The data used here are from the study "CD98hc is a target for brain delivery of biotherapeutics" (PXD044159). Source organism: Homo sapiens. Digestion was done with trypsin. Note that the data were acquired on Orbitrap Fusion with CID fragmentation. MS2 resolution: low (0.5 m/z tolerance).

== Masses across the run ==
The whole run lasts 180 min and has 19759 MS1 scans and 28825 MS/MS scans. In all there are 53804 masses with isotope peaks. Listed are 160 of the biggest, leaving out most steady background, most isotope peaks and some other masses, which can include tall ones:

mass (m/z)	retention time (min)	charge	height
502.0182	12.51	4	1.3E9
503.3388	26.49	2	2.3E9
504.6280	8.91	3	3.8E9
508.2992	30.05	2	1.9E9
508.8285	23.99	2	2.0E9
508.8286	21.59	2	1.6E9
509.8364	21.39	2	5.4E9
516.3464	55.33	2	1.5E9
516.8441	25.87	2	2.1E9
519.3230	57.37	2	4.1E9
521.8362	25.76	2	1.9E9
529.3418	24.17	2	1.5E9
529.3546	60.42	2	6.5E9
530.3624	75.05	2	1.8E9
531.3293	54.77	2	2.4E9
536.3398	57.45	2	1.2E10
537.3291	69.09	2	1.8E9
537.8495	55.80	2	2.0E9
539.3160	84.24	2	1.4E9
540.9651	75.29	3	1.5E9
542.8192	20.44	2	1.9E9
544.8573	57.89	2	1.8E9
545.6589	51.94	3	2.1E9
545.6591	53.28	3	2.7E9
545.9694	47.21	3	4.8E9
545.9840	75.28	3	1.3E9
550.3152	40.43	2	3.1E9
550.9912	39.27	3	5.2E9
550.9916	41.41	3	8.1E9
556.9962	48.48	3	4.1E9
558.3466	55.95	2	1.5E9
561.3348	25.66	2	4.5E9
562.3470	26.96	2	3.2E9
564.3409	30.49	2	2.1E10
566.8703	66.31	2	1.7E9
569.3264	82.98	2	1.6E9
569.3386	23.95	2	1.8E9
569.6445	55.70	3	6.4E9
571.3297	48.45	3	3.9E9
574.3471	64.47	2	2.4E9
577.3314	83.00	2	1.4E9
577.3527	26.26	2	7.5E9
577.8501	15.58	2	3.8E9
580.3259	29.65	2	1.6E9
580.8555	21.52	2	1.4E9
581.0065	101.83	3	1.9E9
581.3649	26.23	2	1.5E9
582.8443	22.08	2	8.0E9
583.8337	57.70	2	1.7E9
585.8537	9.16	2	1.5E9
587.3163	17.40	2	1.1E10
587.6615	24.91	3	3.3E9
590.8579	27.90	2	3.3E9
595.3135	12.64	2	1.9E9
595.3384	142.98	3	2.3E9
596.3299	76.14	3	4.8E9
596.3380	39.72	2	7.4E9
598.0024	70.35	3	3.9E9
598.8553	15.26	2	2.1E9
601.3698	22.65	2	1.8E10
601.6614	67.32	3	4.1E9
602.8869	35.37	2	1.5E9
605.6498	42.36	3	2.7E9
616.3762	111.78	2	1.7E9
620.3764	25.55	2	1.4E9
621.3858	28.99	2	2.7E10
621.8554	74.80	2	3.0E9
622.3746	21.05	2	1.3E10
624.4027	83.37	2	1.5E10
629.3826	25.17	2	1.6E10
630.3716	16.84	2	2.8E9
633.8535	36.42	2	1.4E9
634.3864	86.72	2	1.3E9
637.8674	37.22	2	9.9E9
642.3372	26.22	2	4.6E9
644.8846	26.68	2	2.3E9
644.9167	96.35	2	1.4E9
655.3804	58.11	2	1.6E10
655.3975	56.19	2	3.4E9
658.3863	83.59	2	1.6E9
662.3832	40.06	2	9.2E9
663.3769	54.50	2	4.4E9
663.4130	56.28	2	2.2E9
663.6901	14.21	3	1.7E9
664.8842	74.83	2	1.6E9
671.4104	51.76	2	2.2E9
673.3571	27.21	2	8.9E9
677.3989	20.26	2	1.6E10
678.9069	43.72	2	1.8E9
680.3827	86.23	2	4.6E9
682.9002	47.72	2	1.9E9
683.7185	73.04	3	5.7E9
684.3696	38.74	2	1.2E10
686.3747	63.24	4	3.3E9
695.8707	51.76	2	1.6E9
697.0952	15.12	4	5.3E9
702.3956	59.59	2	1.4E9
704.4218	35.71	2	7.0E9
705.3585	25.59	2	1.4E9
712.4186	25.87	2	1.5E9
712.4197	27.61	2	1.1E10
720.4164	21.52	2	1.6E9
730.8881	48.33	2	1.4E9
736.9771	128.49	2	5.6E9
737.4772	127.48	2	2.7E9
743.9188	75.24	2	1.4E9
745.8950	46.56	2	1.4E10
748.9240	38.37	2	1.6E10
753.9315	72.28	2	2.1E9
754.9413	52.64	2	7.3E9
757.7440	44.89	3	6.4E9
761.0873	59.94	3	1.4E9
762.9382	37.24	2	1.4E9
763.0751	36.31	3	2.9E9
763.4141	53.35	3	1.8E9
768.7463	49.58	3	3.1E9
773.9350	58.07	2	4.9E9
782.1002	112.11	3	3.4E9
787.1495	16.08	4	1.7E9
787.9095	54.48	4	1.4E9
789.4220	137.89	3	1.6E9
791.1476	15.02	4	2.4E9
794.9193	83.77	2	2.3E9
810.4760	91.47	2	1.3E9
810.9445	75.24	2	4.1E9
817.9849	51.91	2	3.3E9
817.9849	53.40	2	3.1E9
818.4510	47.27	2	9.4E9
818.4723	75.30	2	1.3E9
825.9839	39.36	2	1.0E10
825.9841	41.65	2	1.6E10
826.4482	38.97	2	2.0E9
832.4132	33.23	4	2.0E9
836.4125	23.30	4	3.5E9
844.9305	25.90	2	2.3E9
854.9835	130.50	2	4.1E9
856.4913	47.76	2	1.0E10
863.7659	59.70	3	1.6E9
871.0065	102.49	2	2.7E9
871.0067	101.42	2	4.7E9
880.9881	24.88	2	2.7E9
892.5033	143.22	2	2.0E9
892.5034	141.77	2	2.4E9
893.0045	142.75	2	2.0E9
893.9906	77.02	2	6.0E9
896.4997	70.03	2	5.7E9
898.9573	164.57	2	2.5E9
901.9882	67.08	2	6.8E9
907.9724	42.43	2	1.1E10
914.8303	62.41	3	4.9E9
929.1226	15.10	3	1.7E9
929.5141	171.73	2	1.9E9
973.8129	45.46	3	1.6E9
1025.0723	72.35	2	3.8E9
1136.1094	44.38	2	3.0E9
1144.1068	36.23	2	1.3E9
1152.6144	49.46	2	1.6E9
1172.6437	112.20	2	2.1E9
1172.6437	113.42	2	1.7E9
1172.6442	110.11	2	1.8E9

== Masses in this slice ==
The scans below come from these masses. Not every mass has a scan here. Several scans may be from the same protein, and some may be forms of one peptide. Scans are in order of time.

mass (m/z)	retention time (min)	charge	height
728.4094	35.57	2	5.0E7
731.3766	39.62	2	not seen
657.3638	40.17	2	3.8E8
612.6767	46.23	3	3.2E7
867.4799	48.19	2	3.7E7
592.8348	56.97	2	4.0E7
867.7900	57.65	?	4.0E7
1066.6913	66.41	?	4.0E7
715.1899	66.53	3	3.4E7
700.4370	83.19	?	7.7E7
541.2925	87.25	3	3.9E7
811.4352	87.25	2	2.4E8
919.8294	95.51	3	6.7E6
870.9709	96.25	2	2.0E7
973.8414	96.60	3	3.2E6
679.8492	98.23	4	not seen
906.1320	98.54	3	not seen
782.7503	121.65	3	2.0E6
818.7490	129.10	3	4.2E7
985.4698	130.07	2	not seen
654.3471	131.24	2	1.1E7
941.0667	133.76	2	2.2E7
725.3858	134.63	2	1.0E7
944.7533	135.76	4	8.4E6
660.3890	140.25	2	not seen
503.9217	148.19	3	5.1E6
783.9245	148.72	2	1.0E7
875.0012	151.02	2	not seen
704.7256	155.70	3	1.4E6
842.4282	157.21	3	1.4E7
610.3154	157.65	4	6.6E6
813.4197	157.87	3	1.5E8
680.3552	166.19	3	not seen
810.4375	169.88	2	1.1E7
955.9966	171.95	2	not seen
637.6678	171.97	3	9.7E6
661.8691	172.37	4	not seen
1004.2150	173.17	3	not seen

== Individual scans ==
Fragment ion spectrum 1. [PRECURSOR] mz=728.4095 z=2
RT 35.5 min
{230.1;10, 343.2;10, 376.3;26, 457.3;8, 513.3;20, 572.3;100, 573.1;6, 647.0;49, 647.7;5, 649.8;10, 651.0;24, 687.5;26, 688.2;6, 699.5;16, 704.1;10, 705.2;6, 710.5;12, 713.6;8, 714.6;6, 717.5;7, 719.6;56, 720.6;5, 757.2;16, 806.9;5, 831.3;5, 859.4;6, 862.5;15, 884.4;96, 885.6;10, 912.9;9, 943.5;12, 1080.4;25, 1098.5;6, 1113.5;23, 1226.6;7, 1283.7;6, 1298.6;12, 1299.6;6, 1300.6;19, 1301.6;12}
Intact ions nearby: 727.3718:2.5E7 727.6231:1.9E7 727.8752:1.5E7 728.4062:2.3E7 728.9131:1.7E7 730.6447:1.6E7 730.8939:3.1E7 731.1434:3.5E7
Peptide call: [+229.1629]-INDGQWHK[+229.1629], probability 99%
From: Laminin subunit alpha-2 (LAMA2, P24043)
Assignments:
* 572.3 = b3
* 884.4 = y5
* 719.6 = precursor-18^2
* 376.3 = y1
* 1080.4 = b7
* 1113.5 = y7
* 513.3 = y2
* 699.5 = y3
* 757.2 = b5
* 943.5 = b6
* 343.2 = b1
* 885.6 = y5 isotope
* 457.3 = b2
* 573.1 = b3 isotope

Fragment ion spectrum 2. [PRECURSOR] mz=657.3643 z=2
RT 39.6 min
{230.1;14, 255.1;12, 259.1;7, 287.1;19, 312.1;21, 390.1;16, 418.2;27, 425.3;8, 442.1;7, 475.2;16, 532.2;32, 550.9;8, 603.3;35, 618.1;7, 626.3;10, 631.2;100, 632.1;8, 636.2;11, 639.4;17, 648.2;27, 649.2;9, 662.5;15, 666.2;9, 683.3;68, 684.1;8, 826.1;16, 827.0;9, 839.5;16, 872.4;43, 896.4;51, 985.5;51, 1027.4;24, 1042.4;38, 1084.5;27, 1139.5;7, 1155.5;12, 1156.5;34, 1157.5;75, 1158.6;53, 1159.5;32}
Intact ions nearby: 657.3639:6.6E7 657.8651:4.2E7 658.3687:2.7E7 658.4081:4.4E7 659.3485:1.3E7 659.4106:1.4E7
Peptide call: [+229.1629]-GMGGVP[+15.9949]GALGPR, probability 70%
From: Collagen alpha-1(VIII) chain (COL8A1, P27658), if the peptide is right
Assignments:
* 631.2 = b5
* 683.3 = y7
* 985.5 = b9
* 896.4 = y10
* 872.4 = b8
* 1042.4 = b10
* 603.3 = a5
* 532.2 = b4
* 418.2 = b2
* 648.2 = precursor-18^2
* 1027.4 = y11
* 312.1 = y3-17
* 287.1 = b1
* 475.2 = b3
* 839.5 = y9
* 390.1 = a2
* 255.1 = y2-17
* 684.1 = y7 isotope
* 425.3 = y4-17
* 632.1 = b5 isotope
* 259.1 = a1
* 1139.5 = b11
* 442.1 = y4

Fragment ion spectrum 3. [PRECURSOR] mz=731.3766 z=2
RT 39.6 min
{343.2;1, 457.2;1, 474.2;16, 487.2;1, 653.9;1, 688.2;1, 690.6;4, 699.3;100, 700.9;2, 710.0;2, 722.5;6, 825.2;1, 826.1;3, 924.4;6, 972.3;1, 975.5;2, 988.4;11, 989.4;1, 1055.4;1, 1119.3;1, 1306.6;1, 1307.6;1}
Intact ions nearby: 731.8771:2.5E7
Peptide call: [+229.1629]-LM[+15.9949]FHVDNGAGR, probability 99%
From: Laminin subunit alpha-2 (LAMA2, P24043)
Assignments:
* 474.2 = y5
* 988.4 = b6
* 722.5 = precursor-18^2
* 989.4 = b6 isotope

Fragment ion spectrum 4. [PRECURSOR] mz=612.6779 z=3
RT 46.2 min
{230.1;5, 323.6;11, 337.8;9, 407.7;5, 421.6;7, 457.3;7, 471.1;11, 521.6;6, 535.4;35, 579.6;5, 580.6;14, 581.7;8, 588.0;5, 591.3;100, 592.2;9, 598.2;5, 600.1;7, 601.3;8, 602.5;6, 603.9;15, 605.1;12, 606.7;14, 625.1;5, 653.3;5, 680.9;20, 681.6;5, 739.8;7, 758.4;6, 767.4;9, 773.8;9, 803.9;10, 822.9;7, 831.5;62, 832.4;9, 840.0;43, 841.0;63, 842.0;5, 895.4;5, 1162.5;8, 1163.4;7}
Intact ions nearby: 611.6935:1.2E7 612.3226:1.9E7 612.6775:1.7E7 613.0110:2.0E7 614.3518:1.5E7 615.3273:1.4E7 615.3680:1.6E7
Peptide call: [+229.1629]-SK[+229.1629]PAVQYQWDR, probability 99%
From: Endothelial cell-selective adhesion molecule (ESAM, Q96AP7)
Assignments:
* 831.5 = b10^2
* 535.4 = b6^2
* 680.9 = b8^2
* 606.7 = precursor-18^3
* 471.1 = b5^2
* 337.8 = b2^2
* 767.4 = y5
* 773.8 = b9^2
* 1162.5 = y9
* 421.6 = b4^2
* 895.4 = y6

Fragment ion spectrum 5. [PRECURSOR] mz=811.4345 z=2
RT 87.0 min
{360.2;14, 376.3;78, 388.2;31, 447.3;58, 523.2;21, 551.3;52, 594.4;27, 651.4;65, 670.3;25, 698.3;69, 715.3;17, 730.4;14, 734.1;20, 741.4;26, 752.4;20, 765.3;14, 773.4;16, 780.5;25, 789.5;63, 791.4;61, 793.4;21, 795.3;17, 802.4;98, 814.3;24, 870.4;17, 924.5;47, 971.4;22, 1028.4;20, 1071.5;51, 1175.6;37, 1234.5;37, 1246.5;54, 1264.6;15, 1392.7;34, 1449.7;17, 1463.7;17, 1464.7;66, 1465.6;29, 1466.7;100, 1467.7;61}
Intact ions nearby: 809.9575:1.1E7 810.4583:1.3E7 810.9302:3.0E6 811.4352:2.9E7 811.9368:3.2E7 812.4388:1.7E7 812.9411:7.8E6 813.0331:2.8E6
Peptide call: [+229.1629]-GTYFDGTGFAK[+229.1629], probability 99%
From: Laminin subunit alpha-2 (LAMA2, P24043)
Assignments:
* 802.4 = precursor-18^2
* 376.3 = y1
* 698.3 = b4
* 651.4 = y4
* 447.3 = y2
* 1246.5 = b10
* 551.3 = b3
* 1071.5 = y8
* 924.5 = y7
* 1234.5 = y9
* 1175.6 = b9
* 388.2 = b2
* 594.4 = y3
* 670.3 = a4
* 971.4 = b7
* 523.2 = a3
* 1028.4 = b8
* 752.4 = y5
* 795.3 = b5-18
* 870.4 = b6
* 360.2 = a2

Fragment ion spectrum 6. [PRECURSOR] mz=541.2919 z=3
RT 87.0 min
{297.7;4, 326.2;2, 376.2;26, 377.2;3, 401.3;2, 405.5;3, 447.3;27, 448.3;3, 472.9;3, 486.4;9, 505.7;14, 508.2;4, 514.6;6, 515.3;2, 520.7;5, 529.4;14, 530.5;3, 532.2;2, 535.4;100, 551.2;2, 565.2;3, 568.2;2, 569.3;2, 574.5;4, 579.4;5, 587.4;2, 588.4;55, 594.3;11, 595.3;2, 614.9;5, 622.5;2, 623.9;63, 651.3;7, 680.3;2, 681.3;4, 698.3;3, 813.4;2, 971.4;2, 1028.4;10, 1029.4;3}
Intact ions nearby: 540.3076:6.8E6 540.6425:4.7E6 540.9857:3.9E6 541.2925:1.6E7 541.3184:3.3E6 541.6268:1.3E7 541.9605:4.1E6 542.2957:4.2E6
Same neutral mass as scan 5, at another charge and at about the same time. The peaks in common include scan 5's b3, b4, b7, b8, y1, y2, y3 and y4.
Peptide call: [+229.1629]-GTYFDGTGFAK[+229.1629], probability 99%
From: Laminin subunit alpha-2 (LAMA2, P24043)
Assignments:
* 535.4 = precursor-18^3
* 623.9 = b10^2
* 588.4 = b9^2
* 447.3 = y2
* 376.2 = y1
* 505.7 = b8-18^2
* 594.3 = y3
* 1028.4 = b8
* 486.4 = b7^2
* 651.3 = y4
* 514.6 = b8^2
* 579.4 = b9-18^2
* 614.9 = b10-18^2
* 297.7 = y3^2
* 448.3 = y2 isotope
* 1029.4 = b8 isotope
* 377.2 = y1 isotope
* 698.3 = b4
* 405.5 = y6^2
* 595.3 = y3 isotope
* 971.4 = b7
* 551.2 = b3
* 813.4 = b5

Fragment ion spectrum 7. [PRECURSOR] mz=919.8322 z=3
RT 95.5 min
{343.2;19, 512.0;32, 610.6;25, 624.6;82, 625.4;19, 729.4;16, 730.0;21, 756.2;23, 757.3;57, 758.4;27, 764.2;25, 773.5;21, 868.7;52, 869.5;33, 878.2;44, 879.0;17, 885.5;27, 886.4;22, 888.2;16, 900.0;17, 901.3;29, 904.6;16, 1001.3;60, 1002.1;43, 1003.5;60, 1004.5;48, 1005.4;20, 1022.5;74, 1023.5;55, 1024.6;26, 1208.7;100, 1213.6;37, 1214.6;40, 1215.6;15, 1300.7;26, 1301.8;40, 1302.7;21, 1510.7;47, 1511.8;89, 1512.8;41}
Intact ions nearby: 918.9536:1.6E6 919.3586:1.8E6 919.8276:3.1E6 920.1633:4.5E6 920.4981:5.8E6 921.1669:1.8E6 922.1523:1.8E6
Peptide call: [+229.1629]-LPTTDGAHPQPISPIPGGVSSSGLSR, probability 90%
From: Endothelial cell-selective adhesion molecule (ESAM, Q96AP7)
Assignments:
* 624.6 = b10^2
* 1022.5 = b8
* 1001.3 = y21^2
* 1003.5 = y11
* 757.3 = b5
* 1023.5 = b8 isotope
* 868.7 = y18^2
* 1004.5 = y11 isotope
* 1510.7 = y16
* 878.2 = b15^2
* 1213.6 = y13
* 512.0 = b8^2
* 885.5 = b7
* 758.4 = b5 isotope
* 1300.7 = y14
* 764.2 = b13-18^2 or b13-17^2
* 756.2 = y16^2
* 343.2 = b1
* 729.4 = b12^2 or a5

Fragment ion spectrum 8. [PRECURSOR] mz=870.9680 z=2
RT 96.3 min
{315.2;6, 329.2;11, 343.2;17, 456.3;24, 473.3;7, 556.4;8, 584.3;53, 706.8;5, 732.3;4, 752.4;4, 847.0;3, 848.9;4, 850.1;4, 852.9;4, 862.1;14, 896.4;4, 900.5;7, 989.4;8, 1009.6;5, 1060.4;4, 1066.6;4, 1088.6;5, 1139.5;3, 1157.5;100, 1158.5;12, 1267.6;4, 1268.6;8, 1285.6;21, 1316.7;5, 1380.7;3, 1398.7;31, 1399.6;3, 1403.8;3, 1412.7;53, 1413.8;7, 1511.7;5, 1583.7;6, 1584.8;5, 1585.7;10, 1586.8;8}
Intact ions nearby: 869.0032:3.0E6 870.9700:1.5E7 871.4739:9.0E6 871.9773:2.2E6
Peptide call: [+229.1629]-LLQPAGSLGSYSYR, probability 90%
From: Prostaglandin-H2 D-isomerase (PTGDS, P41222)
Assignments:
* 1157.5 = y11
* 584.3 = b3
* 1398.7 = y13
* 456.3 = b2
* 1285.6 = y12
* 343.2 = b1
* 862.1 = precursor-18^2
* 1158.5 = y11 isotope
* 1268.6 = y12-17
* 989.4 = y9
* 556.4 = a3
* 315.2 = a1
* 1009.6 = b8
* 1316.7 = b11
* 1066.6 = b9
* 896.4 = b7
* 752.4 = b5
* 732.3 = y6
* 1060.4 = y10
* 1267.6 = y12-18
* 1399.6 = y13 isotope
* 1380.7 = y13-18
* 1139.5 = y11-18
* 1403.8 = b12

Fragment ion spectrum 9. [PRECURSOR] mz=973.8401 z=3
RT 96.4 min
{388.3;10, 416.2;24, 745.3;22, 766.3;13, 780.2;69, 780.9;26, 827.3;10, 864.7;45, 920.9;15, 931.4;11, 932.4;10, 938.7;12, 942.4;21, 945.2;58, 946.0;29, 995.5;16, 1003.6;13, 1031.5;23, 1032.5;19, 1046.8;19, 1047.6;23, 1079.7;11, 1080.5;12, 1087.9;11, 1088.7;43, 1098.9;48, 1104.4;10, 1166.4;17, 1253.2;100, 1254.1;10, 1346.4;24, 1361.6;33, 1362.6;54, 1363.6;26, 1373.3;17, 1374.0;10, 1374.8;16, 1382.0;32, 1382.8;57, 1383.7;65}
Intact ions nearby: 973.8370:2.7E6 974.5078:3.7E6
Peptide call: [+229.1629]-GEP[+15.9949]GLQGFP[+15.9949]GK[+229.1629]P[+15.9949]GFLGEVGPP[+15.9949]GM[+15.9949]R, probability 20% / [+229.1629]-GEP[+15.9949]GLQGFP[+15.9949]GK[+229.1629]P[+15.9949]GFLGEVGP[+15.9949]P[+15.9949]GMR, probability 15%
Same sequence; the site is what is uncertain.
From: Collagen alpha-1(VIII) chain (COL8A1, P27658), if the peptide is right
Assignments, assuming the first:
* 780.2 = b11^2
* 945.2 = y16^2
* 864.7 = b13^2
* 1361.6 = y13
* 416.2 = b2
* 1031.5 = b8
* 745.3 = y7
* 1046.8 = y18^2
* 1166.4 = b19^2
* 1373.3 = b23^2
* 995.5 = b15^2
* 938.7 = b14^2
* 931.4 = y9
* 1087.9 = b17^2
* 388.3 = a2
* 827.3 = b6

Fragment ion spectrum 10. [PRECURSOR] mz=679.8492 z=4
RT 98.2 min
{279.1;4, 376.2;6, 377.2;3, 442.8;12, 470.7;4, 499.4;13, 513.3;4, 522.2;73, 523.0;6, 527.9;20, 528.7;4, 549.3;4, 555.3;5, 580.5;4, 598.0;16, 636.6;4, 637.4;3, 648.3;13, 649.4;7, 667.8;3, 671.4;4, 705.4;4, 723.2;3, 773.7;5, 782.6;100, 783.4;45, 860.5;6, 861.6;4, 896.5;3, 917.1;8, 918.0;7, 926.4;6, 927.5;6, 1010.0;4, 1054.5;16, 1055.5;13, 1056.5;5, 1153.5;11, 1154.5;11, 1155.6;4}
Peptide call: [+229.1629]-FTAVYDAGVPGHLC[+57.0215]DGQWHK[+229.1629], probability 99%
From: Laminin subunit alpha-2 (LAMA2, P24043)
Assignments:
* 782.6 = y11^2
* 522.2 = y11^3
* 527.9 = b8^2
* 598.0 = y14^3
* 1054.5 = b8
* 1055.5 = b8 isotope
* 499.4 = b7^2
* 648.3 = b4
* 442.8 = y5^2
* 1153.5 = b9
* 917.1 = b15^2
* 649.4 = b4 isotope
* 860.5 = y13^2
* 376.2 = y1
* 926.4 = b6
* 513.3 = y2
* 705.4 = y9^2
* 549.3 = b3

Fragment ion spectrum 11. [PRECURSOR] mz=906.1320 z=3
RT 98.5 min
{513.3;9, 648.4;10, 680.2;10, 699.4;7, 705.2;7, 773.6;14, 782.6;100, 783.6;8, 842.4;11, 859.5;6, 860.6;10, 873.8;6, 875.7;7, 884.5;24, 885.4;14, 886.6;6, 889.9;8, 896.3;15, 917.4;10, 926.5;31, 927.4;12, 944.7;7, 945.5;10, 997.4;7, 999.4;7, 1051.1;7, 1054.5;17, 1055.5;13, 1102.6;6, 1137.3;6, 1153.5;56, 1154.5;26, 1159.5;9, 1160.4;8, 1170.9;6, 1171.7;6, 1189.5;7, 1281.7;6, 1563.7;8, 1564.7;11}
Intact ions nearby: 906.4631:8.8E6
The same neutral mass as scan 10, in a different charge state and at about the same time. The peaks in common include scan 10's b4, b6, b8, b9, b15^2, y2, y11^2 and y13^2.
Peptide call: [+229.1629]-FTAVYDAGVPGHLC[+57.0215]DGQWHK[+229.1629], probability 99%
From: Laminin subunit alpha-2 (LAMA2, P24043)
Assignments:
* 782.6 = y11^2
* 1153.5 = b9
* 926.5 = b6
* 1154.5 = b9 isotope
* 884.5 = y5
* 1054.5 = b8
* 896.3 = y14^2
* 885.4 = y5 isotope
* 1055.5 = b8 isotope
* 927.4 = b6 isotope
* 917.4 = b15^2
* 648.4 = b4
* 945.5 = b16^2
* 860.6 = y13^2
* 513.3 = y2
* 1159.5 = y7
* 1160.4 = y7 isotope
* 1563.7 = y11
* 699.4 = y3
* 999.4 = y6
* 944.7 = y15-18^2
* 997.4 = b7
* 859.5 = b14^2
* 1102.6 = b18^2

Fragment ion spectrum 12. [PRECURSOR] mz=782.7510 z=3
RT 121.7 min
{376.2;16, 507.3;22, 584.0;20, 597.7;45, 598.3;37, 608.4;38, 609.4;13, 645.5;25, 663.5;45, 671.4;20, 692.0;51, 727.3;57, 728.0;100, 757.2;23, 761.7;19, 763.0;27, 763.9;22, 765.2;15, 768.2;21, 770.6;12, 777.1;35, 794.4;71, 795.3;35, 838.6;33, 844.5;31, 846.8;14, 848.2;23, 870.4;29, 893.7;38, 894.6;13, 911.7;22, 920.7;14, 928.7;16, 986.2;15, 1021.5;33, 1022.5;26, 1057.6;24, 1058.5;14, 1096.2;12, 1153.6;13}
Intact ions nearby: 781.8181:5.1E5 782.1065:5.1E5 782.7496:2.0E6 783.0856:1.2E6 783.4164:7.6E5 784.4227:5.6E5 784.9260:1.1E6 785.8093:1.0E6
Peptide call: [+229.1629]-VVQDLSGEHMGAVWTMK[+229.1629], probability 99%
From: WD repeat-containing protein 44 (WDR44, Q5JSH3)
Assignments:
* 794.4 = y4
* 727.3 = b12^2
* 692.0 = b11^2
* 663.5 = b10^2
* 608.4 = y3
* 893.7 = y5
* 598.3 = b9^2
* 795.3 = y4 isotope
* 1021.5 = y7
* 838.6 = y13^2
* 870.4 = b14^2
* 1022.5 = y7 isotope
* 645.5 = y9^2
* 1057.6 = b8
* 507.3 = y2
* 911.7 = b15-18^2
* 671.4 = b4
* 376.2 = y1
* 986.2 = b16^2
* 920.7 = b15^2
* 1058.5 = b8 isotope
* 609.4 = y3 isotope
* 894.6 = y5 isotope

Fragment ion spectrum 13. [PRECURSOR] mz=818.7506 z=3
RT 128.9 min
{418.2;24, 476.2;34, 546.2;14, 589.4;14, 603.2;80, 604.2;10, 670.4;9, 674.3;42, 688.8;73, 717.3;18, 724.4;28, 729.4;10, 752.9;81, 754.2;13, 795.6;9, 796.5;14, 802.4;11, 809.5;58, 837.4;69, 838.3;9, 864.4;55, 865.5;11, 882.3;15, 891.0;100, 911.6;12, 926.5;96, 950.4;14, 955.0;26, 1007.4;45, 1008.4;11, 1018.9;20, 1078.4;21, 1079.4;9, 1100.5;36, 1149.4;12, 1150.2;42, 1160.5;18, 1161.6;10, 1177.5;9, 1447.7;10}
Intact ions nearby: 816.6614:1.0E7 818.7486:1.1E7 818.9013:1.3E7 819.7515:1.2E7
Peptide call: [+229.1629]-VFLQM[+15.9949]PSEQAAGLYAGQYVH, probability 95%
From: Collagen alpha-1(VIII) chain (COL8A1, P27658)
Assignments:
* 891.0 = b14^2
* 926.5 = b15^2
* 752.9 = b12^2
* 603.2 = y5
* 688.8 = b10^2
* 837.4 = y7
* 809.5 = b13^2
* 864.4 = b5
* 1007.4 = y9
* 674.3 = y6
* 1150.2 = b19^2
* 1100.5 = b18^2
* 476.2 = b2
* 724.4 = b11^2
* 955.0 = b16^2
* 418.2 = y3
* 1078.4 = y10
* 1018.9 = b17^2
* 1160.5 = b8-17
* 717.3 = b4
* 546.2 = y4
* 589.4 = b3
* 950.4 = y8
* 1149.4 = y11
* 865.5 = b5 isotope
* 1008.4 = y9 isotope
* 1447.7 = b11
* 1161.6 = b8-17 isotope
* 604.2 = y5 isotope
* 838.3 = y7 isotope
* 1177.5 = b8
* 1079.4 = y10 isotope

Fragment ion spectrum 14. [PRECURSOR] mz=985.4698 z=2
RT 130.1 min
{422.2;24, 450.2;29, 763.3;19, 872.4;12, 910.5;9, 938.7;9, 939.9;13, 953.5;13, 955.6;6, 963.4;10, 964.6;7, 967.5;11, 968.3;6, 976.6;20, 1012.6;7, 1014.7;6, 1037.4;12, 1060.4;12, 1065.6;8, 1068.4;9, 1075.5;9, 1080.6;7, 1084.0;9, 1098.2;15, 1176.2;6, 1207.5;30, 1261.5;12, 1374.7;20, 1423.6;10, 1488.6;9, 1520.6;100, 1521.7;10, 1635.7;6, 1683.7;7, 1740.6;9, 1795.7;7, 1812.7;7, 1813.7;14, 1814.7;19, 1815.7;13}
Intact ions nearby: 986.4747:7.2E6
Peptide call: [+229.1629]-GYPSEFSTYLNFC[+57.0215]R, probability 99%
From: Casein kinase I isoform epsilon (CSNK1E, P49674)
Assignments:
* 1520.6 = y12
* 1207.5 = y9
* 450.2 = b2
* 422.2 = a2
* 976.6 = precursor-18^2
* 1374.7 = b10
* 763.3 = b5
* 1060.4 = y8
* 1261.5 = b9
* 872.4 = y6
* 1521.7 = y12 isotope
* 1423.6 = y11
* 910.5 = b6
* 1488.6 = b11
* 1080.6 = b8-18
* 1683.7 = y13
* 1795.7 = b13
* 955.6 = y7-18
* 1635.7 = b12

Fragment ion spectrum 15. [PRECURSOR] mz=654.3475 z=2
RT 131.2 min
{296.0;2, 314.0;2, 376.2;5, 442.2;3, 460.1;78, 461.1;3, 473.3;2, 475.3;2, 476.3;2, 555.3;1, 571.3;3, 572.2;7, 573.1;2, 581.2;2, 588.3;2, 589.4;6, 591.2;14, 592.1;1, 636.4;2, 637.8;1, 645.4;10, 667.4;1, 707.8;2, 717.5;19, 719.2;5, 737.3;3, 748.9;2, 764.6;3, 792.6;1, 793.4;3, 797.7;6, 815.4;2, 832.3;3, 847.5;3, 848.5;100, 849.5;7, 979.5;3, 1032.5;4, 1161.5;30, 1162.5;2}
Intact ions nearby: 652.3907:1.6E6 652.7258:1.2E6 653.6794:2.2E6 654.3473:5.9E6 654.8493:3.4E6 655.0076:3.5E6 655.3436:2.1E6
Compared with scan 13, this peptide measures about 1146.55 Da lighter. Shared peaks include that scan's b2, b3 and b4.
Peptide call: [+229.1629]-VFLQMPSEQ, probability 99%
From: Collagen alpha-1(VIII) chain (COL8A1, P27658)
Assignments:
* 848.5 = b5
* 460.1 = y4
* 1161.5 = b8
* 717.5 = b4
* 591.2 = y5
* 645.4 = precursor-18^2
* 849.5 = b5 isotope
* 589.4 = b3
* 719.2 = y6
* 1032.5 = b7
* 461.1 = y4 isotope
* 442.2 = y4-18
* 571.3 = b3-18
* 979.5 = y8
* 832.3 = y7
* 1162.5 = b8 isotope
* 476.3 = b2
* 815.4 = y7-17
* 592.1 = y5 isotope

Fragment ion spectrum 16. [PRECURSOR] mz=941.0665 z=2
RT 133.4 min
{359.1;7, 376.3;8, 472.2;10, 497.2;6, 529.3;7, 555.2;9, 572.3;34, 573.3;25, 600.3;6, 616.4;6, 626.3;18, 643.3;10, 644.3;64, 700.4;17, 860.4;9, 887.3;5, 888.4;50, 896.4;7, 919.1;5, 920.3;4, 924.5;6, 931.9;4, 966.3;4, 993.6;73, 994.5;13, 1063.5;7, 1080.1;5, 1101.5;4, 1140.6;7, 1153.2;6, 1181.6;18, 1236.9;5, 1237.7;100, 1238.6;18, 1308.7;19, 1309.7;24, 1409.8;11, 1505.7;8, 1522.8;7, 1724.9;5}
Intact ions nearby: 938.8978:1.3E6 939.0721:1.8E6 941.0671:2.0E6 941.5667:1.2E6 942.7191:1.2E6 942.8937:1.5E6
Peptide call: [+229.1629]-ELTAPFPPVGAPVK[+229.1629], probability 99%
From: Collagen alpha-1(VIII) chain (COL8A1, P27658)
Assignments:
* 1237.7 = y10
* 993.6 = y8
* 644.3 = b4
* 888.4 = b6
* 572.3 = y3
* 573.3 = b3
* 1309.7 = b11
* 1308.7 = y11
* 626.3 = b4-18
* 1181.6 = b9
* 700.4 = y5
* 994.5 = y8 isotope
* 1409.8 = y12
* 472.2 = b2
* 643.3 = y4
* 555.2 = b3-18 or y3-17
* 860.4 = a6
* 376.3 = y1
* 1505.7 = b13
* 1140.6 = y9
* 1522.8 = y13
* 896.4 = y7
* 497.2 = y8^2
* 616.4 = a4
* 931.9 = precursor-18^2

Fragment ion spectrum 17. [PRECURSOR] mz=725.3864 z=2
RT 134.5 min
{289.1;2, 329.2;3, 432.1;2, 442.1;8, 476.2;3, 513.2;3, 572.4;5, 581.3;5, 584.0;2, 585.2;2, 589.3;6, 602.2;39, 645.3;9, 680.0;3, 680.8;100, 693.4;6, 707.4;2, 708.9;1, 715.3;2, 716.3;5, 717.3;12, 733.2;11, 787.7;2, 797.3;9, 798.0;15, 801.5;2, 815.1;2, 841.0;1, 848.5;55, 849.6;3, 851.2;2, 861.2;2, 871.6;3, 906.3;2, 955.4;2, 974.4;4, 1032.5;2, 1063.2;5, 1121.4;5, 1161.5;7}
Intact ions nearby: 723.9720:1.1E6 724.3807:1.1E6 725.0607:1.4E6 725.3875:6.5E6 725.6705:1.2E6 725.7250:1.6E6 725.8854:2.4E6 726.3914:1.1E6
Against scan 15, this peptide measures about 142.08 Da heavier. Shared peaks include that scan's b2, b3, b4, b5, b7 and b8. Shifted by that mass: scan 15's y4 to 602.2 (y6 here), y5 to 733.2 (y7 here), y6 to 861.2 (y8 here), y7 to 974.4 (y9 here), y8 to 1121.4 (y10 here).
Peptide call: [+229.1629]-VFLQMPSEQAA, probability 99%
From: Collagen alpha-1(VIII) chain (COL8A1, P27658)
Assignments:
* 848.5 = b5
* 602.2 = y6
* 717.3 = b4
* 733.2 = y7
* 1161.5 = b8
* 589.3 = b3
* 1121.4 = y10
* 974.4 = y9
* 329.2 = b1
* 476.2 = b2
* 849.6 = b5 isotope
* 289.1 = y3
* 861.2 = y8
* 585.2 = y6-17
* 1032.5 = b7

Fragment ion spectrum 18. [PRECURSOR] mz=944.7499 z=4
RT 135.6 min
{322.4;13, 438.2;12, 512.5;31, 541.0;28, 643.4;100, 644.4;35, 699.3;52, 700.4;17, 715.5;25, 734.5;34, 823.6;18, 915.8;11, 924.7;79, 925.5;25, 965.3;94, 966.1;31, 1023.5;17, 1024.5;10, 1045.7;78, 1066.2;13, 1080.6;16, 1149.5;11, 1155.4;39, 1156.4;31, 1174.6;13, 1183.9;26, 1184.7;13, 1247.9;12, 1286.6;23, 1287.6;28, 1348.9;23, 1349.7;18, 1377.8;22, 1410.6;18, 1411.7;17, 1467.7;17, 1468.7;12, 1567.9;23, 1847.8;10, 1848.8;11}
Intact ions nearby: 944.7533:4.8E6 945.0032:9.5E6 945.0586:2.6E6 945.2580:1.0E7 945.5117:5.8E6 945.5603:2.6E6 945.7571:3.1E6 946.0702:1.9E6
Peptide call: [+229.1629]-GEP[+15.9949]GIP[+15.9949]GDQGLQGP[+15.9949]PGIP[+15.9949]GIGGPSGPIGPP[+15.9949]GIP[+15.9949]GPK[+229.1629], probability 20% / [+229.1629]-GEP[+15.9949]GIP[+15.9949]GDQGLQGPP[+15.9949]GIP[+15.9949]GIGGPSGPIGP[+15.9949]PGIP[+15.9949]GPK[+229.1629], probability 20%
Same sequence; the site is what is uncertain.
From: Collagen alpha-1(VIII) chain (COL8A1, P27658), if the peptide is right
Assignments, assuming the first:
* 643.4 = y4
* 965.3 = y19^2
* 924.7 = b17^2
* 699.3 = b5
* 1155.4 = y23^2
* 644.4 = y4 isotope
* 734.5 = b13^2
* 512.5 = y8^2
* 541.0 = y9^2
* 1183.9 = y24^2
* 1348.9 = b27^2
* 1410.6 = b12
* 823.6 = y16^2
* 1023.5 = y8
* 700.4 = b5 isotope
* 1467.7 = b13
* 1411.7 = b12 isotope
* 1080.6 = y9
* 1066.2 = b20^2
* 322.4 = y4^2
* 1174.6 = y24-18^2
* 1247.9 = y25^2
* 1468.7 = b13 isotope
* 1848.8 = b17 isotope
* 1847.8 = b17
* 1024.5 = y8 isotope

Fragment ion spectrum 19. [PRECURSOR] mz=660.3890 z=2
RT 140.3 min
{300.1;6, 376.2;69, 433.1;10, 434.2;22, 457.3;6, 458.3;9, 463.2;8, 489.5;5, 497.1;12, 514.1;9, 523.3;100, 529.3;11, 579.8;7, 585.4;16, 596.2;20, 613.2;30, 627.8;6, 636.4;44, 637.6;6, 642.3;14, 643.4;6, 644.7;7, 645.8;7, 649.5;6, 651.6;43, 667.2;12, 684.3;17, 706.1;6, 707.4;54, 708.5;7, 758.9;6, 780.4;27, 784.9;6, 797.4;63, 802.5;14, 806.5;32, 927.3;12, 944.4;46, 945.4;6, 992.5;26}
Peptide call: GGNVWVALFK[+229.1629], probability 99%
From: Collagen alpha-1(VIII) chain (COL8A1, P27658)
Assignments:
* 523.3 = y2
* 376.2 = y1
* 797.4 = b8
* 707.4 = y4
* 944.4 = b9
* 636.4 = y3
* 651.6 = precursor-18^2
* 806.5 = y5
* 613.2 = b6
* 780.4 = b8-17
* 992.5 = y6
* 596.2 = b6-17
* 684.3 = b7
* 667.2 = b7-17
* 497.1 = b5-17 or y6^2
* 927.3 = b9-17
* 514.1 = b5
* 708.5 = y4 isotope
* 300.1 = a4
* 945.4 = b9 isotope

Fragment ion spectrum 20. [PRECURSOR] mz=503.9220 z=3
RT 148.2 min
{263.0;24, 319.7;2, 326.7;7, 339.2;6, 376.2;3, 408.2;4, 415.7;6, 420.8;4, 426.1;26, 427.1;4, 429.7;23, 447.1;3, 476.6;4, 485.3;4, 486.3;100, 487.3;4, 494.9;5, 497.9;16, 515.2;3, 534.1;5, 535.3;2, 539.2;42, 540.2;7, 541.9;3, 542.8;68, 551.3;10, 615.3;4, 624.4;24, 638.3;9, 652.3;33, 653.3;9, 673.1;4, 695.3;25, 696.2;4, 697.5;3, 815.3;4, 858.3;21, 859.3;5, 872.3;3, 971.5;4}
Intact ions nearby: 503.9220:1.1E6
Peptide call: [+229.1629]-SSFSGYLLYPM[+15.9949], probability 70% / [+229.1629]-SSFSGYLLYP[+15.9949]M, probability 25%
Same sequence; the site is what is uncertain.
From: Collagen alpha-1(VIII) chain (COL8A1, P27658)
Assignments, assuming the first:
* 486.3 = b7^2
* 542.8 = b8^2
* 539.2 = y4
* 652.3 = y5
* 426.1 = y3
* 695.3 = b5
* 624.4 = b9^2
* 263.0 = y2
* 429.7 = b6^2
* 858.3 = b6
* 497.9 = precursor-18^3
* 551.3 = b3
* 653.3 = y5 isotope
* 638.3 = b4
* 540.2 = y4 isotope
* 339.2 = b5-18^2
* 859.3 = b6 isotope
* 696.2 = b5 isotope
* 615.3 = b9-18^2
* 815.3 = y6
* 427.1 = y3 isotope
* 971.5 = b7
* 376.2 = a2
* 872.3 = y7

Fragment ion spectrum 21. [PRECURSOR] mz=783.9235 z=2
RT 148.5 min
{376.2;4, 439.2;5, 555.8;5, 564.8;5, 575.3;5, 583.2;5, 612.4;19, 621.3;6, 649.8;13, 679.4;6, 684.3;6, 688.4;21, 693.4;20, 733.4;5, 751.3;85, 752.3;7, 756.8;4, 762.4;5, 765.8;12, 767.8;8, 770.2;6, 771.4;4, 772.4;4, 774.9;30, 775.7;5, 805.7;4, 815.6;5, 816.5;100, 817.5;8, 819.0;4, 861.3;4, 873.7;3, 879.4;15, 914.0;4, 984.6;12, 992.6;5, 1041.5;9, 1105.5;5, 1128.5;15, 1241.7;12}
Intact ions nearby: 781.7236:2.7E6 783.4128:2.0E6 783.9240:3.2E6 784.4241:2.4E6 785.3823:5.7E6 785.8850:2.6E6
Peptide call: [+229.1629]-TMLLQPAGSLGSY, probability 99%
From: Prostaglandin-H2 D-isomerase (PTGDS, P41222)
Assignments:
* 816.5 = b5
* 751.3 = y8
* 774.9 = precursor-18^2
* 688.4 = b4
* 879.4 = y9
* 1128.5 = b9
* 1241.7 = b10
* 984.6 = b7
* 1041.5 = b8
* 817.5 = b5 isotope
* 752.3 = y8 isotope
* 733.4 = y8-18
* 583.2 = y6
* 439.2 = y4
* 575.3 = b3
* 1105.5 = y11
* 992.6 = y10
* 861.3 = y9-18

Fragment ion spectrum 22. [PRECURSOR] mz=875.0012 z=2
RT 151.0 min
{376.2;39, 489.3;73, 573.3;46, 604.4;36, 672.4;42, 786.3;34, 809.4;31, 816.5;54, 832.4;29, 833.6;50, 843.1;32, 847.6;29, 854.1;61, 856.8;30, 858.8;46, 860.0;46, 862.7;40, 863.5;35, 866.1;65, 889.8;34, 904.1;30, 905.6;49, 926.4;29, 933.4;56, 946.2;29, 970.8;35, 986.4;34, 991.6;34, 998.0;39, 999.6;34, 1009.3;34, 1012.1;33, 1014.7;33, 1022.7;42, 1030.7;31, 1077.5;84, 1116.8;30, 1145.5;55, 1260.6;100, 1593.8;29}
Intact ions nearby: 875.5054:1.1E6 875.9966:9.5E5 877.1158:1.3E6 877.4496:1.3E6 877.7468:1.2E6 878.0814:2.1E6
Peptide call: [+229.1629]-PVFVGGFPDDLK[+229.1629], probability 99%
From: Laminin subunit alpha-2 (LAMA2, P24043)
Assignments:
* 1260.6 = b10
* 1077.5 = y8
* 489.3 = y2
* 866.1 = precursor-18^2
* 933.4 = b7
* 1145.5 = b9
* 816.5 = y5
* 573.3 = b3
* 672.4 = b4
* 376.2 = y1
* 604.4 = y3
* 786.3 = b6
* 1030.7 = b8

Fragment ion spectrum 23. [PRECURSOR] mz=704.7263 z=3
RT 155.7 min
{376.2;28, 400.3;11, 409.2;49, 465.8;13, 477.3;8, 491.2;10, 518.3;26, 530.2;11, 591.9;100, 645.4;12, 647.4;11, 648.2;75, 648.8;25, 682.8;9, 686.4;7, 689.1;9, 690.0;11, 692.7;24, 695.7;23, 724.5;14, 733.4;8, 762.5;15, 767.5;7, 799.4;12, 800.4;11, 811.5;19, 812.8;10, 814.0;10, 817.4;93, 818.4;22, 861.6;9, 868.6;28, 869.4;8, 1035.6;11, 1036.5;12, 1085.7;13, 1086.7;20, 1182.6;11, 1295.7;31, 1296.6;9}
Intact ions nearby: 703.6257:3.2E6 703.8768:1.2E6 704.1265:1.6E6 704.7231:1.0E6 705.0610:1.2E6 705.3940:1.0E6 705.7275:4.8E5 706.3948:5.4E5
Peptide call: [+229.1629]-FTEDTIVFLPQTDK[+229.1629], probability 99%
From: Prostaglandin-H2 D-isomerase (PTGDS, P41222)
Assignments:
* 591.9 = b8^2
* 817.4 = y5
* 648.2 = b9^2
* 409.2 = y5^2
* 1295.7 = b9
* 868.6 = y13^2
* 376.2 = y1
* 518.3 = b7^2
* 818.4 = y5 isotope
* 811.5 = b12^2
* 465.8 = y6^2
* 799.4 = y5-18
* 645.4 = y9^2
* 1035.6 = b7
* 1182.6 = b8
* 491.2 = y2
* 1296.6 = b9 isotope

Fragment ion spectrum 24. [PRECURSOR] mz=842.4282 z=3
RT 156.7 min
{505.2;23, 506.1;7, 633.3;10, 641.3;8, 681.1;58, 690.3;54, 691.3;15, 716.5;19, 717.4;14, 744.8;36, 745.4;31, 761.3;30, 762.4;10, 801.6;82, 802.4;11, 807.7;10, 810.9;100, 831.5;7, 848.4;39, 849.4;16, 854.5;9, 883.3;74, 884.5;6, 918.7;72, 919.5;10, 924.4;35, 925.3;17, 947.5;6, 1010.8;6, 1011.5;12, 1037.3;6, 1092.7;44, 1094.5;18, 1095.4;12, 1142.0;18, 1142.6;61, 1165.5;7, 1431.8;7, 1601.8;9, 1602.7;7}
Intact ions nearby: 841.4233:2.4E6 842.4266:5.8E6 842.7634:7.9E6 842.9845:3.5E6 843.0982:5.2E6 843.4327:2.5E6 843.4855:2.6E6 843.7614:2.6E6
Peptide call: [+229.1629]-VFLQMPSEQAAGLYAGQYVHS, probability 99%
From: Collagen alpha-1(VIII) chain (COL8A1, P27658)
Assignments:
* 801.6 = b13^2
* 883.3 = b14^2
* 918.7 = b15^2
* 681.1 = b10^2
* 690.3 = y6
* 1092.7 = b18^2
* 848.4 = b5
* 744.8 = b12^2
* 924.4 = y8
* 761.3 = y7
* 505.2 = y4
* 716.5 = b11^2
* 1094.5 = y10
* 1142.0 = b19^2
* 925.3 = y8 isotope
* 849.4 = b5 isotope
* 691.3 = y6 isotope
* 1011.5 = b17^2
* 1095.4 = y10 isotope
* 633.3 = y5
* 762.4 = y7 isotope
* 1601.8 = b13
* 831.5 = b5-17
* 1431.8 = b11
* 1602.7 = b13 isotope
* 1165.5 = y11
* 506.1 = y4 isotope
* 1037.3 = y9

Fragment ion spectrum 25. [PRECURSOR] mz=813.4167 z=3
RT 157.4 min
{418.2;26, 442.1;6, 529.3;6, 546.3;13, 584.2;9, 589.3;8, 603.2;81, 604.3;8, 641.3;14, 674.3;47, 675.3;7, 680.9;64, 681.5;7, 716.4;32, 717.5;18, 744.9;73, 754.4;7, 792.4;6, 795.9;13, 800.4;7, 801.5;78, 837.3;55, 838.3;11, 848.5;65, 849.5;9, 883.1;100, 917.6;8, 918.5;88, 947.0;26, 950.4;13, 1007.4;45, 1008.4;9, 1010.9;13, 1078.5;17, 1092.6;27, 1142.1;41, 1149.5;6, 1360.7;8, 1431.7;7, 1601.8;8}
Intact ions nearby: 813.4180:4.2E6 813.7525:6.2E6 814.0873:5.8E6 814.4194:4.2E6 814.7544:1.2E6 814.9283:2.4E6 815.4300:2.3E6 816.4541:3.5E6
Against scan 13, the neutral mass is about 16.00 Da lighter. Recurring here: that scan's y4, y5, y6, y7, y8, y9, y10 and y11. Shifted by that mass, divided by the ion's charge: scan 13's b5 to 848.5, b10^2 to 680.9, b11 to 1431.7, b11^2 to 716.4, b12^2 to 744.9.
Peptide call: [+229.1629]-VFLQMPSEQAAGLYAGQYVH, probability 99%
From: Collagen alpha-1(VIII) chain (COL8A1, P27658)
Assignments:
* 883.1 = b14^2
* 918.5 = b15^2
* 603.2 = y5
* 801.5 = b13^2
* 744.9 = b12^2
* 848.5 = b5
* 680.9 = b10^2
* 837.3 = y7
* 674.3 = y6
* 1007.4 = y9
* 1142.1 = b19^2
* 716.4 = b11^2
* 1092.6 = b18^2
* 418.2 = y3
* 947.0 = b16^2
* 1078.5 = y10
* 950.4 = y8
* 795.9 = y15^2
* 546.3 = y4
* 1010.9 = b17^2
* 838.3 = y7 isotope
* 849.5 = b5 isotope
* 1008.4 = y9 isotope
* 1360.7 = b10
* 1601.8 = b13
* 604.3 = y5 isotope
* 589.3 = b3
* 1431.7 = b11
* 675.3 = y6 isotope
* 1149.5 = y11
* 529.3 = y4-17
* 792.4 = b13-18^2

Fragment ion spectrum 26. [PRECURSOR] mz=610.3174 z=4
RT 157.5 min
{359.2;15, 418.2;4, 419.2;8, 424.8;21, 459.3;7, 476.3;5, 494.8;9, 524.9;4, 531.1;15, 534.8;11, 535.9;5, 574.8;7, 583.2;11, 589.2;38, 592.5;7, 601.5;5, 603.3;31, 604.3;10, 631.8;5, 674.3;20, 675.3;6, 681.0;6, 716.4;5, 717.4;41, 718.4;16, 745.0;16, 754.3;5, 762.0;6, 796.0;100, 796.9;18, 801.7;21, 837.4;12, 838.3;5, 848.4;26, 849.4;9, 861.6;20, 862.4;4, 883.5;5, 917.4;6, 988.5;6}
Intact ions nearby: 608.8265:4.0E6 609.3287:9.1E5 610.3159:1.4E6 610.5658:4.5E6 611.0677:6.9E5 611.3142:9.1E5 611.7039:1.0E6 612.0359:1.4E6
Same neutral mass as scan 25, in a different charge state and at about the same time. Shared peaks include that scan's b11^2, b12^2, b13^2, y3, y5, y6, y7 and y15^2.
Peptide call: [+229.1629]-VFLQMPSEQAAGLYAGQYVH, probability 90%
From: Collagen alpha-1(VIII) chain (COL8A1, P27658)
Assignments:
* 796.0 = y15^2
* 717.4 = b4
* 589.2 = b3 or b14^3
* 603.3 = y5
* 848.4 = b5
* 424.8 = b5^2
* 801.7 = b13^2
* 861.6 = y16^2
* 674.3 = y6
* 745.0 = b12^2
* 718.4 = b4 isotope
* 359.2 = b4^2
* 837.4 = y7
* 604.3 = y5 isotope
* 849.4 = b5 isotope
* 419.2 = y7^2
* 675.3 = y6 isotope
* 681.0 = b10^2
* 476.3 = b2
* 838.3 = y7 isotope
* 716.4 = b11^2
* 418.2 = y3

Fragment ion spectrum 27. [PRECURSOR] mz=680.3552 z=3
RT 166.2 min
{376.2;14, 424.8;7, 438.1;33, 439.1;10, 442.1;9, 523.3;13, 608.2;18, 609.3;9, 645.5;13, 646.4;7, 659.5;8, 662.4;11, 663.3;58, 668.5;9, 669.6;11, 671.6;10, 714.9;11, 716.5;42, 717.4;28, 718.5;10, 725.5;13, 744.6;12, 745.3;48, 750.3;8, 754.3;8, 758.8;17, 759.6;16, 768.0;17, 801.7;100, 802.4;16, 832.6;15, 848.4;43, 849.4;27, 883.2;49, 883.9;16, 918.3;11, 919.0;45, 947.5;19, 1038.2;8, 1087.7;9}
Compared with scan 25, this peptide measures about 399.18 Da lighter. The peaks in common include that scan's b5, b11^2, b12^2, b13^2, b14^2 and b15^2. Shifted by that mass: scan 25's y7 to 438.1 (y4 here), y9 to 608.2 (y6 here), y11 to 750.3 (y8 here).
Peptide call: [+229.1629]-VFLQMPSEQAAGLYAGQ, probability 90%
From: Collagen alpha-1(VIII) chain (COL8A1, P27658)
Assignments:
* 801.7 = b13^2
* 883.2 = b14^2
* 745.3 = b12^2
* 848.4 = b5
* 716.5 = b11^2
* 438.1 = y4
* 849.4 = b5 isotope
* 608.2 = y6
* 645.5 = b9^2
* 918.3 = b15^2
* 439.1 = y4 isotope
* 609.3 = y6 isotope
* 750.3 = y8
* 424.8 = b5^2

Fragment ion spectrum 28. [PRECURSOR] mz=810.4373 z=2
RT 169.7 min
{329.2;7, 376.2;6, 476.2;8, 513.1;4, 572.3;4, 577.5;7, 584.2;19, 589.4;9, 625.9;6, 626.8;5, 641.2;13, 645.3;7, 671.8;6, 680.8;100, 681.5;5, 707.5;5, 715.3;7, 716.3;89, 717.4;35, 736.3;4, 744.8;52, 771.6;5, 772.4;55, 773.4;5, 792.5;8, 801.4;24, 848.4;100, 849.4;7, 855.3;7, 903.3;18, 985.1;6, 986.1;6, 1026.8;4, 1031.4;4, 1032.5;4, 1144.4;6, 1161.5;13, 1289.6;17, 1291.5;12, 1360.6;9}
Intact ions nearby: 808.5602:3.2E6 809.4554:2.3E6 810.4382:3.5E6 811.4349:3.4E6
Against scan 17, the neutral mass is about 170.10 Da heavier. The peaks in common include that scan's b1, b2, b3, b5, b7 and b8. Moved by the same mass: that scan's y6 to 772.4 (y8 here), y7 to 903.3 (y9 here), y8 to 1031.4 (y10 here), y10 to 1291.5 (y12 here).
Peptide call: [+229.1629]-VFLQMPSEQAAGL, probability 99%
From: Collagen alpha-1(VIII) chain (COL8A1, P27658)
Assignments:
* 848.4 = b5
* 772.4 = y8
* 801.4 = precursor-18^2
* 903.3 = y9
* 1289.6 = b9
* 1161.5 = b8
* 1291.5 = y12
* 1360.6 = b10
* 589.4 = b3
* 476.2 = b2
* 329.2 = b1
* 849.4 = b5 isotope
* 773.4 = y8 isotope
* 1031.4 = y10
* 572.3 = b3-17
* 1032.5 = b7

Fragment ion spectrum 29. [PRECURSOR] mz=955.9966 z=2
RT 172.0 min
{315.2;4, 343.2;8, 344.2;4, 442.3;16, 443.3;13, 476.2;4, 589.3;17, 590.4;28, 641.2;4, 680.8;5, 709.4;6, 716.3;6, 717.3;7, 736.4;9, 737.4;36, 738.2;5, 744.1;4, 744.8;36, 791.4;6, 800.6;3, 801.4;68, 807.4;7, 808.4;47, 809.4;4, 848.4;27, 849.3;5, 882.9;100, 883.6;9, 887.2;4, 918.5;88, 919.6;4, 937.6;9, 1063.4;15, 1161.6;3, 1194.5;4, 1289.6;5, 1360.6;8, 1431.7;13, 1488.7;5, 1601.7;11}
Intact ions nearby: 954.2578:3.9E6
Against scan 28, this peptide measures about 291.12 Da heavier. The peaks in common include scan 28's b2, b3, b5, b8, b9 and b10. Shifted by that mass: scan 28's y8 to 1063.4 (y11 here), y9 to 1194.5 (y12 here).
Peptide call: [+229.1629]-VFLQMPSEQAAGLYAG, probability 90%
From: Collagen alpha-1(VIII) chain (COL8A1, P27658)
Assignments:
* 848.4 = b5
* 589.3 = b3
* 1063.4 = y11
* 1431.7 = b11
* 1601.7 = b13
* 1360.6 = b10
* 717.3 = b4
* 1488.7 = b12
* 1289.6 = b9
* 849.3 = b5 isotope
* 476.2 = b2
* 1194.5 = y12
* 1161.6 = b8

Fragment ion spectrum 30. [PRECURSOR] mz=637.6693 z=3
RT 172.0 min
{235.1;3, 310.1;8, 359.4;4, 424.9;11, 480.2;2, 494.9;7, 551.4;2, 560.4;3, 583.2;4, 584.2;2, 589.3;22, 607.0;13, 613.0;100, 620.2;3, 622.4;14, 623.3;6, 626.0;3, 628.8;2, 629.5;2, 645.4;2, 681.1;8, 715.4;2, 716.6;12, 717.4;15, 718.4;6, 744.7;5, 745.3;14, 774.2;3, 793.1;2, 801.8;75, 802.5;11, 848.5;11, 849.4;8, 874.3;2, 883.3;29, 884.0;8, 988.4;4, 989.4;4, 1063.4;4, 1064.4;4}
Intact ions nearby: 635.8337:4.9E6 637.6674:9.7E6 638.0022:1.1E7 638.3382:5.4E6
Same neutral mass as scan 29, in a different charge state and at about the same time. Shared peaks include scan 29's b3, b4, b5 and y11.
Peptide call: [+229.1629]-VFLQMPSEQAAGLYAG, probability 90%
From: Collagen alpha-1(VIII) chain (COL8A1, P27658)
Assignments:
* 801.8 = b13^2
* 883.3 = b14^2
* 589.3 = b3
* 717.4 = b4
* 622.4 = y7
* 745.3 = b12^2
* 716.6 = b11^2
* 424.9 = b5^2
* 848.5 = b5
* 681.1 = b10^2
* 310.1 = y3
* 623.3 = y7 isotope
* 718.4 = b4 isotope
* 1063.4 = y11
* 480.2 = y5
* 645.4 = b9^2
* 551.4 = y6

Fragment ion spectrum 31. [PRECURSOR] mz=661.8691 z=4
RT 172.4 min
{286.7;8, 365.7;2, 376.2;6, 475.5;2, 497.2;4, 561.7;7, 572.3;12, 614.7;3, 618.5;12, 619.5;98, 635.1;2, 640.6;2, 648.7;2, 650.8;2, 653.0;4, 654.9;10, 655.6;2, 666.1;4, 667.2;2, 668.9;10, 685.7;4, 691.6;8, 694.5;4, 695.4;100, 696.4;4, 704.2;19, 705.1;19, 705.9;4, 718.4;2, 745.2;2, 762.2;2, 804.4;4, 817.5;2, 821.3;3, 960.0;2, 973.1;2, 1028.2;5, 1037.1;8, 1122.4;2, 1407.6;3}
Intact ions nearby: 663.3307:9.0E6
Compared with scan 16, the neutral mass is about 763.33 Da heavier. Shared peaks include scan 16's y1 and y3. Shifted by that mass: scan 16's b4 to 1407.6 (b11 here).
Peptide call: [+229.1629]-EM[+15.9949]PAFTAELTAPFPPVGAPVK[+229.1629], probability 55% / [+229.1629]-EMP[+15.9949]AFTAELTAPFPPVGAPVK[+229.1629], probability 35%
Same sequence; the site is what is uncertain.
From: Collagen alpha-1(VIII) chain (COL8A1, P27658)
Assignments, assuming the first:
* 695.4 = b11-18^2
* 619.5 = y10^2
* 704.2 = b11^2
* 572.3 = y3
* 618.5 = b9^2
* 654.9 = y11^2
* 668.9 = b10^2
* 1037.1 = b18^2
* 286.7 = y3^2
* 376.2 = y1
* 1028.2 = b18-18^2
* 1407.6 = b11
* 821.3 = b5
* 762.2 = y13^2
* 1122.4 = b8
* 973.1 = b16^2
* 475.5 = y2

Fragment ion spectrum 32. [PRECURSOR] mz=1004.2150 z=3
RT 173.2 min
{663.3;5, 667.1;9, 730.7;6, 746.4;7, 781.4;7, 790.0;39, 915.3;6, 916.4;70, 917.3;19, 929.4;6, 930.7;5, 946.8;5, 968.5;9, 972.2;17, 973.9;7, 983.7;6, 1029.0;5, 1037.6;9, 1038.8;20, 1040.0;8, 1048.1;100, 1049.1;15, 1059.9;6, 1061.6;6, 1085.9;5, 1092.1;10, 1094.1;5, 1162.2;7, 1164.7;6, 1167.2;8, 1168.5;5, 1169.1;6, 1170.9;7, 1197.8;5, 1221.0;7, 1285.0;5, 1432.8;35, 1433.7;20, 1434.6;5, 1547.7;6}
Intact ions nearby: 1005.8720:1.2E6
Peptide call: [+229.1629]-AGMAAVADPHSLLDPNAIYQELQK[+229.1629], probability 90%
From: Long-chain fatty acid transport protein 1 (SLC27A1, Q6PCB7)
Assignments:
* 1048.1 = y16^2
* 916.4 = b8
* 790.0 = b14^2
* 1432.8 = y10
* 1433.7 = y10 isotope
* 917.3 = b8 isotope
* 667.1 = b12-18^2 or y15^3
* 1037.6 = y6
* 746.4 = y4
* 1547.7 = y11
* 1197.8 = b21^2

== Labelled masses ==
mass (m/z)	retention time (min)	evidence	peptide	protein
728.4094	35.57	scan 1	[+229.1629]-INDGQWHK[+229.1629]	LAMA2
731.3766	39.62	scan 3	[+229.1629]-LM[+15.9949]FHVDNGAGR	LAMA2
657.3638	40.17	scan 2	[+229.1629]-GMGGVP[+15.9949]GALGPR (uncertain)	COL8A1, if the peptide is right
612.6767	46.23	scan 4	[+229.1629]-SK[+229.1629]PAVQYQWDR	ESAM
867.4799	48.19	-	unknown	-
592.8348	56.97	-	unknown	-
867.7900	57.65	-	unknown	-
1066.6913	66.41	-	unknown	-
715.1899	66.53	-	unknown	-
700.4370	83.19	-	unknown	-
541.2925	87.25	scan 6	[+229.1629]-GTYFDGTGFAK[+229.1629]	LAMA2
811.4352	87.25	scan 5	[+229.1629]-GTYFDGTGFAK[+229.1629]	LAMA2
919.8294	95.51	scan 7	[+229.1629]-LPTTDGAHPQPISPIPGGVSSSGLSR	ESAM
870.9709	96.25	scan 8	[+229.1629]-LLQPAGSLGSYSYR	PTGDS
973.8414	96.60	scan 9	[+229.1629]-GEP[+15.9949]GLQGFP[+15.9949]GK[+229.1629]P[+15.9949]GFLGEVGPP[+15.9949]GM[+15.9949]R (only a guess)	COL8A1, if the peptide is right
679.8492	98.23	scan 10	[+229.1629]-FTAVYDAGVPGHLC[+57.0215]DGQWHK[+229.1629]	LAMA2
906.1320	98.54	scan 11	[+229.1629]-FTAVYDAGVPGHLC[+57.0215]DGQWHK[+229.1629]	LAMA2
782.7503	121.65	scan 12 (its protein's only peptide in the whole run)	[+229.1629]-VVQDLSGEHMGAVWTMK[+229.1629]	WDR44 (rests on one peptide)
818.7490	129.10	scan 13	[+229.1629]-VFLQM[+15.9949]PSEQAAGLYAGQYVH	COL8A1
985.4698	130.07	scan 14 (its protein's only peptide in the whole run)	[+229.1629]-GYPSEFSTYLNFC[+57.0215]R	CSNK1E (rests on one peptide)
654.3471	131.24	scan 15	[+229.1629]-VFLQMPSEQ	COL8A1
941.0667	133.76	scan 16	[+229.1629]-ELTAPFPPVGAPVK[+229.1629]	COL8A1
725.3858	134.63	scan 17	[+229.1629]-VFLQMPSEQAA	COL8A1
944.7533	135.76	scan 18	[+229.1629]-GEP[+15.9949]GIP[+15.9949]GDQGLQGP[+15.9949]PGIP[+15.9949]GIGGPSGPIGPP[+15.9949]GIP[+15.9949]GPK[+229.1629] (only a guess)	COL8A1, if the peptide is right
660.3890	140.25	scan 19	GGNVWVALFK[+229.1629]	COL8A1
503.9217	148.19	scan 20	[+229.1629]-SSFSGYLLYPM[+15.9949] (site uncertain)	COL8A1
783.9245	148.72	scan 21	[+229.1629]-TMLLQPAGSLGSY	PTGDS
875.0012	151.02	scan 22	[+229.1629]-PVFVGGFPDDLK[+229.1629]	LAMA2
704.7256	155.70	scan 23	[+229.1629]-FTEDTIVFLPQTDK[+229.1629]	PTGDS
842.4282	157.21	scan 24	[+229.1629]-VFLQMPSEQAAGLYAGQYVHS	COL8A1
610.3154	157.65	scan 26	[+229.1629]-VFLQMPSEQAAGLYAGQYVH	COL8A1
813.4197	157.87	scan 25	[+229.1629]-VFLQMPSEQAAGLYAGQYVH	COL8A1
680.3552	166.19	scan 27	[+229.1629]-VFLQMPSEQAAGLYAGQ	COL8A1
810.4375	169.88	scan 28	[+229.1629]-VFLQMPSEQAAGL	COL8A1
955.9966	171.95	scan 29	[+229.1629]-VFLQMPSEQAAGLYAG	COL8A1
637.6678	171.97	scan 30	[+229.1629]-VFLQMPSEQAAGLYAG	COL8A1
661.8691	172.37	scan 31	[+229.1629]-EM[+15.9949]PAFTAELTAPFPPVGAPVK[+229.1629] (site uncertain)	COL8A1
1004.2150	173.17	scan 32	[+229.1629]-AGMAAVADPHSLLDPNAIYQELQK[+229.1629]	SLC27A1

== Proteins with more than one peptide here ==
- Scans 1, 3, 5, 6, 10, 11 and 22: 5 peptides of Laminin subunit alpha-2 (LAMA2, P24043). These scans cover residues 2842-2849, 2941-2951, 2997-3027 and 3063-3074 of its 3122 residues.
- Scans 4 and 7: 2 peptides of Endothelial cell-selective adhesion molecule (ESAM, Q96AP7). These scans cover residues 179-189 and 347-372 of its 390 residues.
- Scans 8, 21 and 23: 3 peptides of Prostaglandin-H2 D-isomerase (PTGDS, P41222). These scans cover residues 93-108 and 172-185 of its 190 residues.
- Scans 13, 15, 16, 17, 19, 20, 24, 25, 26, 27, 28, 29, 30 and 31: 11 peptides of Collagen alpha-1(VIII) chain (COL8A1, P27658). These scans cover residues 614-634, 671-680 and 714-744 of its 744 residues. Scans 2, 9 and 18 may belong here too.